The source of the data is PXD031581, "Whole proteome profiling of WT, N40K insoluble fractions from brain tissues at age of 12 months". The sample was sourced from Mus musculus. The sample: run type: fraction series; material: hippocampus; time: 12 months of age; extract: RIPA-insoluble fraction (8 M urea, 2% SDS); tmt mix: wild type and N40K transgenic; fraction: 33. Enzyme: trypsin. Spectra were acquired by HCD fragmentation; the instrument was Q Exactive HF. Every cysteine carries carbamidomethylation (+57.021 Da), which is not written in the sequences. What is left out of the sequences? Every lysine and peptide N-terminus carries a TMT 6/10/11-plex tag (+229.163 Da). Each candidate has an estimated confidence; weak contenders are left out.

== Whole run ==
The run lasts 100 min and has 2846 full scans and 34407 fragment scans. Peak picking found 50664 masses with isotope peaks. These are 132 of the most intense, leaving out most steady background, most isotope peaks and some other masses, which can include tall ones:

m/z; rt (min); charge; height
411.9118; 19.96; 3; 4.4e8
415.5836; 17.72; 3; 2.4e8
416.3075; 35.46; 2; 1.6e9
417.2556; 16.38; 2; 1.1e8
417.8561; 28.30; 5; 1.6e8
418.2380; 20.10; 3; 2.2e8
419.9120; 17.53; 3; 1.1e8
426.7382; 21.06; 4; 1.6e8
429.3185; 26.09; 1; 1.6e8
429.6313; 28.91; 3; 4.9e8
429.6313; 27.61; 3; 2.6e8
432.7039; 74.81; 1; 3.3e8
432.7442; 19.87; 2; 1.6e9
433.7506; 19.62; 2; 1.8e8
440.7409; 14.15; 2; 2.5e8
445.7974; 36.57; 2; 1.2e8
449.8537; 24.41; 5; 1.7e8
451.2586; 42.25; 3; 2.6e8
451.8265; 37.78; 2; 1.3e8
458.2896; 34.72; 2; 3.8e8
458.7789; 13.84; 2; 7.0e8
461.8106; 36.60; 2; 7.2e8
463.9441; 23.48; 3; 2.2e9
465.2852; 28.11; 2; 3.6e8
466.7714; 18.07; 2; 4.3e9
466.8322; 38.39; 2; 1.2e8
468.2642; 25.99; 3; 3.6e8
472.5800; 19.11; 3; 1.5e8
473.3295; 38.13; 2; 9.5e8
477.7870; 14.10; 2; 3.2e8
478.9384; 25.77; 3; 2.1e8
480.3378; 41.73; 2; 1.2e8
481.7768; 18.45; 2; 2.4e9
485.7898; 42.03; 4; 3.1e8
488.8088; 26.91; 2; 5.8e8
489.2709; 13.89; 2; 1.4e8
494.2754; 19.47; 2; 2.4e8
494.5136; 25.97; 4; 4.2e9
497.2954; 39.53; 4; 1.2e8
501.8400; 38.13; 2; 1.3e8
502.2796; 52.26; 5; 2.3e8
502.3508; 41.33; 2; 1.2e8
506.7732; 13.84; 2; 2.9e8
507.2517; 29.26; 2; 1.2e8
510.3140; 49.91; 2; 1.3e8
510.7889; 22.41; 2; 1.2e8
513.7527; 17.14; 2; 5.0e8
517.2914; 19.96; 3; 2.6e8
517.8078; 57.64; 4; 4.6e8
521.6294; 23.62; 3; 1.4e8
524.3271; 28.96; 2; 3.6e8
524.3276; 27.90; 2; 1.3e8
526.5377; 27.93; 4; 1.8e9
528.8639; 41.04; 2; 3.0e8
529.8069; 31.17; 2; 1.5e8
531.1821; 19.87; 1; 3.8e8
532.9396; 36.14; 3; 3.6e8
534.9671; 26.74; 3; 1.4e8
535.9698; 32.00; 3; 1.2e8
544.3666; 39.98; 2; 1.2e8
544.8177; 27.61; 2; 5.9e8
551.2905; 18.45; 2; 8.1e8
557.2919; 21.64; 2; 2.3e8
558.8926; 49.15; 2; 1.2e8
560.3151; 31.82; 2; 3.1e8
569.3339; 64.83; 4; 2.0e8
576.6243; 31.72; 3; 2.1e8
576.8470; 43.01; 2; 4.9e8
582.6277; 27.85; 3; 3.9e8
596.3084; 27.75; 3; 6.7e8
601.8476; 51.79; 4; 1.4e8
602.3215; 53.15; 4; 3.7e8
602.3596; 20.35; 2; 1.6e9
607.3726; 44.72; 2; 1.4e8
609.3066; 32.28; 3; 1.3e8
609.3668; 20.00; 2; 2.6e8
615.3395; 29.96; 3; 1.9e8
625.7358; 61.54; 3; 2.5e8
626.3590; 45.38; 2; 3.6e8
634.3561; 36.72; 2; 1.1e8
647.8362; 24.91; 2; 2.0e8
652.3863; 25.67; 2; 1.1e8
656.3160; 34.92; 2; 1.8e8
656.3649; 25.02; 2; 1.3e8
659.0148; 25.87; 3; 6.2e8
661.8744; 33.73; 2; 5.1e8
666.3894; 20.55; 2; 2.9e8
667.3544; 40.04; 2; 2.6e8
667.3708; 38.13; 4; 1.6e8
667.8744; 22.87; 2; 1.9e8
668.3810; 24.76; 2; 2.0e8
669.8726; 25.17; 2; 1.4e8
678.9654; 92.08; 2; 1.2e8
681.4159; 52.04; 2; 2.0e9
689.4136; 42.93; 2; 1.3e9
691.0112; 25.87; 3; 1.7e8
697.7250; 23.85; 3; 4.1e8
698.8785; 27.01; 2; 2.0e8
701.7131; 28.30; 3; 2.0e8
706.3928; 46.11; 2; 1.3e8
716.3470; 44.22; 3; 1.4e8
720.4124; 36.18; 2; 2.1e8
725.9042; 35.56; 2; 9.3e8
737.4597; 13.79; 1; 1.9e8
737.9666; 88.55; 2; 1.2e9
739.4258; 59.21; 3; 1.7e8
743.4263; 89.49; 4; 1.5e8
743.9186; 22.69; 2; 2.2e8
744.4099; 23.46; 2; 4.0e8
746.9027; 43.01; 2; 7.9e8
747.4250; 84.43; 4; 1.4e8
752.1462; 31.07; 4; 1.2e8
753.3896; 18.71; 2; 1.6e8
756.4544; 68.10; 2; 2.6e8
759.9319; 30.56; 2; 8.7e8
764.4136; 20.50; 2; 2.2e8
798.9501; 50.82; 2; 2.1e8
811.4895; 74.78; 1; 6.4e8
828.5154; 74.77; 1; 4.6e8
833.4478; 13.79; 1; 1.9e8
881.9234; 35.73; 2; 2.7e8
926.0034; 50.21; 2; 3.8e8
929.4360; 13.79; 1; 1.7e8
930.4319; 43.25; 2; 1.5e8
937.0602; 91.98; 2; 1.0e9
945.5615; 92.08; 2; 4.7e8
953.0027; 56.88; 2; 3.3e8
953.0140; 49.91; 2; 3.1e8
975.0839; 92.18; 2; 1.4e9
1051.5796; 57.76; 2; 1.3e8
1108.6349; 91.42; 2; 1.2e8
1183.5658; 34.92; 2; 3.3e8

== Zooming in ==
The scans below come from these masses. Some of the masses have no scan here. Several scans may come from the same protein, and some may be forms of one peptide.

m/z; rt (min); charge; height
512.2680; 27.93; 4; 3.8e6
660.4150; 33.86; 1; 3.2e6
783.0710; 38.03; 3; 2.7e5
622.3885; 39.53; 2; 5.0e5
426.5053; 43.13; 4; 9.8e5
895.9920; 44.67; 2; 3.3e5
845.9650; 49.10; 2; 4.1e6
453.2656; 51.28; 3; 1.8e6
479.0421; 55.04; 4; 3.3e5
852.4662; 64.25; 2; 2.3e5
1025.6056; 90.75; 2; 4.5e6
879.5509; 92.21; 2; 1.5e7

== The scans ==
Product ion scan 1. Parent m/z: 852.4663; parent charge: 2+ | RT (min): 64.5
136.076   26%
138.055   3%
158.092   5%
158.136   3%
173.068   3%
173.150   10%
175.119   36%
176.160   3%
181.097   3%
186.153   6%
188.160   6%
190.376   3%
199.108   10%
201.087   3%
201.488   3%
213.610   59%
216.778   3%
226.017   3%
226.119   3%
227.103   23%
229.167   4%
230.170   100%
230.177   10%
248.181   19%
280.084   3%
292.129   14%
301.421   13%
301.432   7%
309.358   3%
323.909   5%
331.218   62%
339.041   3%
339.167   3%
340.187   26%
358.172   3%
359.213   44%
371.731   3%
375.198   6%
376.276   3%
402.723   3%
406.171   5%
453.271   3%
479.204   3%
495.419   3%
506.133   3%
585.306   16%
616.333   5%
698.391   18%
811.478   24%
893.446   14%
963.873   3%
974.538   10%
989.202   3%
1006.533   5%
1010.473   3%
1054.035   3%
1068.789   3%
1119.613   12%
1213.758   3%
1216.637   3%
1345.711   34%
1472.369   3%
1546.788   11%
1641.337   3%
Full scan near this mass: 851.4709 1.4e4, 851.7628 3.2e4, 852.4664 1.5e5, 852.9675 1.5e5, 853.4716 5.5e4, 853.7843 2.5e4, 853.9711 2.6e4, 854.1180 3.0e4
Fragment matches: {"175.119": "y1 +R", "375.198": "y3 +AE", "893.446": "y7", "1006.533": "y8 +L", "1119.613": "y9 +L", "1345.711": "y11 +PE", "359.213": "b1 +E", "585.306": "b3 +PE", "698.391": "b4 +L", "811.478": "b5 +L", "974.538": "b6 +Y", "1216.637": "b8 +QN", "158.092": "y1-NH3", "358.172": "y3-NH3", "331.218": "a1", "199.108": "int(PE-CO)", "201.087": "int(AE)", "227.103": "int(PE)", "292.129": "int(YQ)", "340.187": "int(PEL)", "406.171": "int(YQN)", "453.271": "int(PELL)", "616.333": "int(PELLY)", "136.076": "immonium Y", "230.170": "tag ion"}
Top hit: EPELLYQNIAER (0.99)
From: SLIT and NTRK-like protein 2 (Slitrk2, Q810C0)

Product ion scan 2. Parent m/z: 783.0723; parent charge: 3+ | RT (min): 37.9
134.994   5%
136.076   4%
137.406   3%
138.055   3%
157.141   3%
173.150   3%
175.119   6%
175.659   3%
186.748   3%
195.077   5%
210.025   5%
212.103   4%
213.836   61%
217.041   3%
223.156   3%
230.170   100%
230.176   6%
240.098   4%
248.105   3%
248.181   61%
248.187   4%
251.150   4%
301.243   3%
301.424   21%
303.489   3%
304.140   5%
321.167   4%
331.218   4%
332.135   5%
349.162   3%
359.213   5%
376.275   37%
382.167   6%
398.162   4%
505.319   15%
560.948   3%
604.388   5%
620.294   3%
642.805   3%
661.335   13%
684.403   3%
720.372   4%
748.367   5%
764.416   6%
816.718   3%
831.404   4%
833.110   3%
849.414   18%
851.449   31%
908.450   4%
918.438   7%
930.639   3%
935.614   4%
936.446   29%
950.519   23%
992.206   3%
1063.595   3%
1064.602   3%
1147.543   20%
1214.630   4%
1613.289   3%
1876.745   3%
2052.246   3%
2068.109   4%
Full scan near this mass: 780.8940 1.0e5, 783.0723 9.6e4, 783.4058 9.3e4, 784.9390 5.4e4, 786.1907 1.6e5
Fragment matches: {"376.275": "y1 +K", "505.319": "y2 +E", "604.388": "y3 +V", "764.416": "y4 +C", "851.449": "y5 +S", "950.519": "y6 +V", "1063.595": "y7 +L", "359.213": "b1 +E", "661.335": "b4 +STN", "748.367": "b5 +S", "849.414": "b6 +T", "936.446": "b7 +S", "1147.543": "b9 +PN", "642.805": "b10++ +H", "831.404": "b6-H2O", "918.438": "b7-H2O", "331.218": "a1", "720.372": "a5", "908.450": "a7", "349.162": "int(PNH)", "230.170": "tag ion", "1064.602": "y7 isotope"}
Top hit: ESTNSTSPNHLVSCVEK (0.99)
From: Centrosomal protein of 135 kDa (Cep135, Q6P5D4)

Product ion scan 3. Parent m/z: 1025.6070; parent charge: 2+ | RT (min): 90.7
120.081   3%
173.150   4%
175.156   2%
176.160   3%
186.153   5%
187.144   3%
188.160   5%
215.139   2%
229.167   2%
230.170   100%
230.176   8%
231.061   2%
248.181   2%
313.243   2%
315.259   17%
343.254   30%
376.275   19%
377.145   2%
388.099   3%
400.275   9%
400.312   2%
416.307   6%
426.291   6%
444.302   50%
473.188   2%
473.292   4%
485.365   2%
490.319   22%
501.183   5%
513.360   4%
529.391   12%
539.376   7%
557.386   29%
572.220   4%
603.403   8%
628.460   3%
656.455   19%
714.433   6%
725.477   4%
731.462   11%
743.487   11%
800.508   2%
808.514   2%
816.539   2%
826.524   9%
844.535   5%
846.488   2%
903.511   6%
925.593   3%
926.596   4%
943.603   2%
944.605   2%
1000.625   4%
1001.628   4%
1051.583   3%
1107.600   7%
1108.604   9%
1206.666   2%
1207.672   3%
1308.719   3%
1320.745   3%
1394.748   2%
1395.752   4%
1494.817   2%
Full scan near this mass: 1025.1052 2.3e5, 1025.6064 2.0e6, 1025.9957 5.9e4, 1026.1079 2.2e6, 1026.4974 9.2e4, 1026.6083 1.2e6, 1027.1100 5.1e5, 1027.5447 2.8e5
Fragment matches: {"376.275": "y1 +K", "490.319": "y2 +N", "603.403": "y3 +I", "731.462": "y4 +Q", "846.488": "y5 +D", "903.511": "y6 +G", "1107.600": "y8 +GF", "1206.666": "y9 +V", "1394.748": "y11 +ST", "343.254": "b1 +L", "444.302": "b2 +T", "557.386": "b3 +I", "656.455": "b4 +V", "743.487": "b5 +S", "844.535": "b6 +T", "943.603": "b7 +V", "1000.625": "b8 +G", "473.292": "y2-NH3", "714.433": "y4-NH3", "426.291": "b2-H2O", "539.376": "b3-H2O", "725.477": "b5-H2O", "826.524": "b6-H2O", "925.593": "b7-H2O", "315.259": "a1", "416.307": "a2", "529.391": "a3", "628.460": "a4", "816.539": "a6", "187.144": "int(TI-CO)", "215.139": "int(TI)", "377.145": "int(GFGD)", "120.081": "immonium F", "230.170": "tag ion", "1001.628": "b8 isotope", "1108.604": "y8 isotope", "1207.672": "y9 isotope"}
Top hit: LTIVSTVGFGDQINK (0.99)
From: Septin-6 (Septin6, Q9R1T4)

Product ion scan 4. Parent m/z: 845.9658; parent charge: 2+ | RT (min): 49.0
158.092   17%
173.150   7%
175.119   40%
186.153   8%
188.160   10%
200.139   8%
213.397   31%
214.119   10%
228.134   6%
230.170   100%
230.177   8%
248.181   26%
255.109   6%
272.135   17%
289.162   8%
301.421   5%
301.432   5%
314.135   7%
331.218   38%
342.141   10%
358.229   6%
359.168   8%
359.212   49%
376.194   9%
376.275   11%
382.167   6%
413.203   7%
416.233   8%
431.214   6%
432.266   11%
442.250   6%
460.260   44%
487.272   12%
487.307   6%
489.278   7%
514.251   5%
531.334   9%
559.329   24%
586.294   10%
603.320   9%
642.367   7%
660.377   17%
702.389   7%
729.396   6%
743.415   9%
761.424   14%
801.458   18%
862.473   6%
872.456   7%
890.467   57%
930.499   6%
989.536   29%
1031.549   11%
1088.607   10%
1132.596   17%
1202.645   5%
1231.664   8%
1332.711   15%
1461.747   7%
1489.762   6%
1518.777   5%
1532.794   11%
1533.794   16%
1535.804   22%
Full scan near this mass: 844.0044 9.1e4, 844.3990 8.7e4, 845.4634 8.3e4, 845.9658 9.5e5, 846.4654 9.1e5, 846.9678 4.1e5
Fragment matches: {"175.119": "y1 +R", "289.162": "y2 +N", "376.194": "y3 +S", "489.278": "y4 +L", "603.320": "y5 +N", "702.389": "y6 +V", "801.458": "y7 +V", "930.499": "y8 +E", "1031.549": "y9 +T", "1132.596": "y10 +T", "1231.664": "y11 +V", "1332.711": "y12 +T", "359.212": "b1 +E", "460.260": "b2 +T", "559.329": "b3 +V", "660.377": "b4 +T", "761.424": "b5 +T", "890.467": "b6 +E", "989.536": "b7 +V", "1088.607": "b8 +V", "1202.645": "b9 +N", "158.092": "y1-NH3", "272.135": "y2-NH3", "359.168": "y3-NH3", "586.294": "y5-NH3", "442.250": "b2-H2O", "642.367": "b4-H2O", "743.415": "b5-H2O", "872.456": "b6-H2O", "331.218": "a1", "432.266": "a2", "531.334": "a3", "862.473": "a6", "200.139": "int(NL-CO)", "214.119": "int(VN)", "228.134": "int(NL)", "431.214": "int(VTTE)", "230.170": "tag ion"}
Top hit: ETVTTEVVNLSNR (0.99)
From: Centrosomal protein of 135 kDa (Cep135, Q6P5D4)

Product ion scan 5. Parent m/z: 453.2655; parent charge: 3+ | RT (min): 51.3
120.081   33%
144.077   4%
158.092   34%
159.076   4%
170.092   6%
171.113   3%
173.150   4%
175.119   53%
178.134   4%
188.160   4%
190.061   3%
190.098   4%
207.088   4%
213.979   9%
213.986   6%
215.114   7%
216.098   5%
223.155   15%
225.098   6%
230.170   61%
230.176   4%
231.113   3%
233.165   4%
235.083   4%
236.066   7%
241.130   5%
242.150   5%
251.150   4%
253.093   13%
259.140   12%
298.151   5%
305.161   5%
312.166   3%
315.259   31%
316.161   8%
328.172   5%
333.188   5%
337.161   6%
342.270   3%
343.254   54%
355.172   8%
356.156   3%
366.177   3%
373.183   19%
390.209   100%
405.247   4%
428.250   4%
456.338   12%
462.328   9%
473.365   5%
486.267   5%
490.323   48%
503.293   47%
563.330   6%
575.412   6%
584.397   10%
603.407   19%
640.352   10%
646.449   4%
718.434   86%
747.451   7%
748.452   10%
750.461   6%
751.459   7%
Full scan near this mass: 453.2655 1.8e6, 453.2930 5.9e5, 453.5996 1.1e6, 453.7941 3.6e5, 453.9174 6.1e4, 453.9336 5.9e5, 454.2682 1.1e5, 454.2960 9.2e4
Fragment matches: {"175.119": "y1 +R", "333.188": "y3 +GT", "390.209": "y4 +G", "503.293": "y5 +I", "640.352": "y6 +H", "343.254": "b1 +I", "490.323": "b2 +F", "603.407": "b3 +L", "718.434": "b4 +D", "428.250": "b5++ +H", "158.092": "y1-NH3", "259.140": "y2-NH3", "316.161": "y3-NH3", "373.183": "y4-NH3", "486.267": "y5-NH3", "312.166": "y6-NH3++", "315.259": "a1", "462.328": "a2", "575.412": "a3", "159.076": "int(GT)", "171.113": "int(IG)", "216.098": "int(GGT)", "223.155": "int(HI-CO)", "225.098": "int(DH-CO)", "251.150": "int(HI)", "253.093": "int(DH)", "366.177": "int(LDH)", "120.081": "immonium F", "230.170": "tag ion"}
Top hit: IFLDHIGGTR (0.99)
From: Protein yippee-like 5 (Ypel5, P62700)

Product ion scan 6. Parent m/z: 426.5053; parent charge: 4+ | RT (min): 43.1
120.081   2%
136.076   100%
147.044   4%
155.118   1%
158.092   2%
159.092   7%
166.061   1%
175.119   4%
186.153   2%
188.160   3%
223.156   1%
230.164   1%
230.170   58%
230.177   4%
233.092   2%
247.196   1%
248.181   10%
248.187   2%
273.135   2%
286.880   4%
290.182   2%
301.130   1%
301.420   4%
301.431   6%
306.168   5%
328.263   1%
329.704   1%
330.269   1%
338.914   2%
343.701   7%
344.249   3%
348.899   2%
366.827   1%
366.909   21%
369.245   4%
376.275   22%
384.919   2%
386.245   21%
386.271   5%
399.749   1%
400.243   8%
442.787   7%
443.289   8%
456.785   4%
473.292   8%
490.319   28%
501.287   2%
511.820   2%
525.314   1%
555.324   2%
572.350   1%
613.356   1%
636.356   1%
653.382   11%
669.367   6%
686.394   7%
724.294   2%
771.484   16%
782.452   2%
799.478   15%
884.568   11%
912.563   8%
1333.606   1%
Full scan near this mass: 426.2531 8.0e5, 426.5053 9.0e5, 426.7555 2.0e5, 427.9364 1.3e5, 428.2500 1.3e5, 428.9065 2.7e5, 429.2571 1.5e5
Fragment matches: {"376.275": "y1 +K", "490.319": "y2 +N", "653.382": "y3 +Y", "386.271": "b1 +R", "572.350": "b2 +W", "686.394": "b3 +N", "343.701": "b3++", "799.478": "b4 +L", "400.243": "b4++", "912.563": "b5 +I", "456.785": "b5++", "525.314": "b6++ +H", "473.292": "y2-NH3", "636.356": "y3-NH3", "555.324": "b2-NH3", "669.367": "b3-NH3", "782.452": "b4-NH3", "771.484": "a4", "884.568": "a5", "273.135": "int(WN-CO)", "301.130": "int(WN)", "136.076": "immonium Y", "159.092": "immonium W", "230.170": "tag ion"}
Top hit: RWNLIHYNK picked at isotope +1 (0.99)
From: Protein unc-80 homolog (Unc80, Q8BLN6)

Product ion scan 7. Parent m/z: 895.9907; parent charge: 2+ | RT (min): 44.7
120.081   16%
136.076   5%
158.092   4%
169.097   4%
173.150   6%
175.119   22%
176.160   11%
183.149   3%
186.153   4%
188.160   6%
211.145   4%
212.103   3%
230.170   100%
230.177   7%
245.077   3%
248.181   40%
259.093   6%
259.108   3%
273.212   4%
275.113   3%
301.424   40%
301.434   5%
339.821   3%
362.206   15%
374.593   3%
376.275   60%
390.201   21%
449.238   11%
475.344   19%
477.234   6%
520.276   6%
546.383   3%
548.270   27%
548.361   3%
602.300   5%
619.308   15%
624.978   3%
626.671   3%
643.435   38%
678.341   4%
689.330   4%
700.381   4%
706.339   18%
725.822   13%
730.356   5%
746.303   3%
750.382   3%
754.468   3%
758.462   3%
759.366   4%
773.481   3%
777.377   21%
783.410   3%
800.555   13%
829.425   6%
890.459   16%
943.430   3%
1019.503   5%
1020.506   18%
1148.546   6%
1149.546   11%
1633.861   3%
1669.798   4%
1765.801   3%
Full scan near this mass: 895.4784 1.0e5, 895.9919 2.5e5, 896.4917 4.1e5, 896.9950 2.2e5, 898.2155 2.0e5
Fragment matches: {"376.275": "y1 +K", "475.344": "y2 +V", "546.383": "y3 +A", "643.435": "y4 +P", "390.201": "b1 +C", "477.234": "b2 +S", "548.270": "b3 +A", "619.308": "b4 +A", "706.339": "b5 +S", "777.377": "b6 +A", "890.459": "b7 +L", "1019.503": "b8 +E", "1148.546": "b9 +E", "754.468": "y5-H2O", "759.366": "b6-H2O", "362.206": "a1", "449.238": "a2", "520.276": "a3", "678.341": "a5", "169.097": "int(PA)", "259.093": "int(EE)", "230.170": "tag ion"}
Top hit: CSAASALEEPAVK (0.99)
From: Remodeling and spacing factor 1 (Rsf1, E9PWW9)

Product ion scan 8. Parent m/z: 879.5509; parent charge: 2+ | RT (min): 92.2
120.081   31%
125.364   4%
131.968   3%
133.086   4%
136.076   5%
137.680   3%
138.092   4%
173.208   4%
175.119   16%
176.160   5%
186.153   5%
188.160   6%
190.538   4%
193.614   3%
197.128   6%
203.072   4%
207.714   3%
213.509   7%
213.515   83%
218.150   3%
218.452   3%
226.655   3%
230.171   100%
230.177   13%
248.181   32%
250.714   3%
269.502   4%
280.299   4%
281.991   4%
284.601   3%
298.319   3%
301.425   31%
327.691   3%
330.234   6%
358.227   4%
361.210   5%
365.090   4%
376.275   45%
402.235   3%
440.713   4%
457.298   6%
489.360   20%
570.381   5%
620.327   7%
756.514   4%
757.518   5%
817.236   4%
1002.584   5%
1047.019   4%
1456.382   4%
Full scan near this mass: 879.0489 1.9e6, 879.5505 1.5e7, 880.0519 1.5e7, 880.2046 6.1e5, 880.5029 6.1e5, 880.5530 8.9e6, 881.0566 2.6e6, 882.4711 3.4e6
Fragment matches: {"376.275": "y1 +K", "489.360": "y2 +I", "756.514": "y5 +PAV", "358.227": "b2 +GA", "457.298": "b3 +V", "570.381": "b4 +L", "1002.584": "b8", "330.234": "a2", "120.081": "immonium F", "230.171": "tag ion"}
Top hit: GAVLFGLDPAVIK (0.60); else another sequence or form (0.40)
From: Heat shock 70 kDa protein 12A (Hspa12a, Q8K0U4), if the peptide is right

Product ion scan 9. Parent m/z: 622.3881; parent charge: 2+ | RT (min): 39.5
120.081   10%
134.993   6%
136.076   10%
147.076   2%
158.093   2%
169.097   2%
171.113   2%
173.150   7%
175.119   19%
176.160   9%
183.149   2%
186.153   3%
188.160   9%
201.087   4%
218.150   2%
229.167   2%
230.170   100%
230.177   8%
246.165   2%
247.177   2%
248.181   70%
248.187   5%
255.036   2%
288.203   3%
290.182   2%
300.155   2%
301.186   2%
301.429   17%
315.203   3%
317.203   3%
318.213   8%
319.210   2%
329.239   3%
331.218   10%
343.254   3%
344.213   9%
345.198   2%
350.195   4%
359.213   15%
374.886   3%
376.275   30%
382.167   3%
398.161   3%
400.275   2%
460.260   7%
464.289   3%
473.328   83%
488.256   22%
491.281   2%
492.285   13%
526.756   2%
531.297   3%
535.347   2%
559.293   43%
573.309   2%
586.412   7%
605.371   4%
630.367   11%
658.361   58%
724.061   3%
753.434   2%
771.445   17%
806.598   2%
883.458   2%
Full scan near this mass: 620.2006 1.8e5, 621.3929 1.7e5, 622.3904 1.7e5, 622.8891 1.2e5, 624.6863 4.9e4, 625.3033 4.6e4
Fragment matches: {"376.275": "y1 +K", "473.328": "y2 +P", "586.412": "y3 +I", "359.213": "b1 +E", "488.256": "b2 +E", "559.293": "b3 +A", "658.361": "b4 +V", "771.445": "b5 +I", "753.434": "b5-H2O", "331.218": "a1", "460.260": "a2", "531.297": "a3", "630.367": "a4", "171.113": "int(AV)", "201.087": "int(EA)", "300.155": "int(EAV)", "230.170": "tag ion"}
Top hit: EEAVIPK (0.75); else another sequence or form (0.25)

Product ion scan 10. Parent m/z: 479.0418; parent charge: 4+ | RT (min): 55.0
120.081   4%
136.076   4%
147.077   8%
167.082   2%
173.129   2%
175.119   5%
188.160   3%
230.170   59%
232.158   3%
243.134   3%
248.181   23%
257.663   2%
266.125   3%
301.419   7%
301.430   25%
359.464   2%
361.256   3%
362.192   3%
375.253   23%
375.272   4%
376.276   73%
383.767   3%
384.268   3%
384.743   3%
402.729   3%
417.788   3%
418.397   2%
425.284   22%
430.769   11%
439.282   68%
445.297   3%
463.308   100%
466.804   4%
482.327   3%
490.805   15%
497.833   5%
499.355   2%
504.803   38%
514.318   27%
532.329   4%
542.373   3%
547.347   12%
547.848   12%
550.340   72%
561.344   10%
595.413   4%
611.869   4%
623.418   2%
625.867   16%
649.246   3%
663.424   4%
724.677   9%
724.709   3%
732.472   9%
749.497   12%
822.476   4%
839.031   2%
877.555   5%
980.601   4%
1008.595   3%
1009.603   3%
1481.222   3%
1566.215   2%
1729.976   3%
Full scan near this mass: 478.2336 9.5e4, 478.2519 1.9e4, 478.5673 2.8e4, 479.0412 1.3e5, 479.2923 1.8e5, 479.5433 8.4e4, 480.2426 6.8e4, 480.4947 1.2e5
Fragment matches: {"376.276": "y1 +K", "463.308": "y2 +S", "232.158": "y2++", "550.340": "y3 +S", "663.424": "y4 +L", "499.355": "b2 +LR", "749.497": "b4 +LH", "375.253": "b4++", "877.555": "b5 +Q", "439.282": "b5++", "1008.595": "b6 +M", "504.803": "b6++", "561.344": "b7++ +I", "625.867": "b8++ +E", "445.297": "y2-H2O", "532.329": "y3-H2O", "482.327": "b2-NH3", "595.413": "b3-NH3", "732.472": "b4-NH3", "430.769": "b5-NH3++", "980.601": "a6", "243.134": "int(IE)", "266.125": "int(HQ)", "230.170": "tag ion", "1009.603": "b6 isotope"}
Top hit: LRLHQMIELSSK (0.99)
From: Heat shock 70 kDa protein 12A (Hspa12a, Q8K0U4)

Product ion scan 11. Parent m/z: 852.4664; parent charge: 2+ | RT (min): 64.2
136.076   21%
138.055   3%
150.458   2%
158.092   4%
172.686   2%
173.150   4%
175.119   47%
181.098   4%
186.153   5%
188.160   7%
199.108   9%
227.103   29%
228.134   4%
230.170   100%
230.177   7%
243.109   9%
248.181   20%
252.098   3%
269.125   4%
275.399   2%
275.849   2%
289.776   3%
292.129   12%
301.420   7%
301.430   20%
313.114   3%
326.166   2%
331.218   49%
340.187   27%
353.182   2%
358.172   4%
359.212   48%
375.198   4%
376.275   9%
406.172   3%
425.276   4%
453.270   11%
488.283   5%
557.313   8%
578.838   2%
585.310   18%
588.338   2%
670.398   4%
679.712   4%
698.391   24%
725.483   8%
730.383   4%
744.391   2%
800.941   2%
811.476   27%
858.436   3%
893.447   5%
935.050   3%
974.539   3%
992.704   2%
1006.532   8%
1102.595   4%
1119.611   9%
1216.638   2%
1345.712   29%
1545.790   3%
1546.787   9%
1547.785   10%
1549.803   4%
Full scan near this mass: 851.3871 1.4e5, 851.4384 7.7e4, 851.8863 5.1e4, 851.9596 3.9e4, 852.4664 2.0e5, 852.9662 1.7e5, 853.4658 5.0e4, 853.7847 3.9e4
The same precursor as scan 1 and at about the same time. Recurring here: scan 1's b6, b8, y1, y3, y7, y8, y9 and y11.
Fragment matches: {"175.119": "y1 +R", "375.198": "y3 +AE", "488.283": "y4 +I", "730.383": "y6 +QN", "893.447": "y7 +Y", "1006.532": "y8 +L", "1119.611": "y9 +L", "1345.712": "y11 +PE", "359.212": "b1 +E", "585.310": "b3 +PE", "698.391": "b4 +L", "811.476": "b5 +L", "974.539": "b6 +Y", "1102.595": "b7 +Q", "1216.638": "b8 +N", "158.092": "y1-NH3", "358.172": "y3-NH3", "331.218": "a1", "557.313": "a3", "670.398": "a4", "199.108": "int(PE-CO)", "227.103": "int(PE)", "228.134": "int(NI)", "243.109": "int(QN)", "292.129": "int(YQ)", "340.187": "int(PEL)", "406.172": "int(YQN)", "453.270": "int(PELL)", "744.391": "int(PELLYQ)", "136.076": "immonium Y", "230.170": "tag ion"}
Top hit: EPELLYQNIAER (0.99)
From: SLIT and NTRK-like protein 2 (Slitrk2, Q810C0)

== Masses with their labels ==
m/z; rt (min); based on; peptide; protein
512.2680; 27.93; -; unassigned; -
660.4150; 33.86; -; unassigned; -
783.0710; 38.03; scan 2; ESTNSTSPNHLVSCVEK; Cep135
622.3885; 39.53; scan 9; EEAVIPK (uncertain); -
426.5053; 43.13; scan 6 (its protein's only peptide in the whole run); RWNLIHYNK picked at isotope +1; Unc80 (rests on one peptide)
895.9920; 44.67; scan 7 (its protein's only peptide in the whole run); CSAASALEEPAVK; Rsf1 (rests on one peptide)
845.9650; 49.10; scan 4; ETVTTEVVNLSNR; Cep135
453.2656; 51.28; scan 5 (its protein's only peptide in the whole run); IFLDHIGGTR; Ypel5 (rests on one peptide)
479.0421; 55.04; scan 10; LRLHQMIELSSK; Hspa12a
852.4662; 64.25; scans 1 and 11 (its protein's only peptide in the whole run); EPELLYQNIAER; Slitrk2 (rests on one peptide)
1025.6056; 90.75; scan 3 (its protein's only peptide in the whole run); LTIVSTVGFGDQINK; Septin6 (rests on one peptide)
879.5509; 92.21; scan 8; GAVLFGLDPAVIK (uncertain); Hspa12a, if the peptide is right

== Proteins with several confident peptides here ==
- Scans 2 and 4: 2 peptides of Centrosomal protein of 135 kDa (Cep135, Q6P5D4). These scans cover residues 299-311 and 553-569 of its 1140 residues.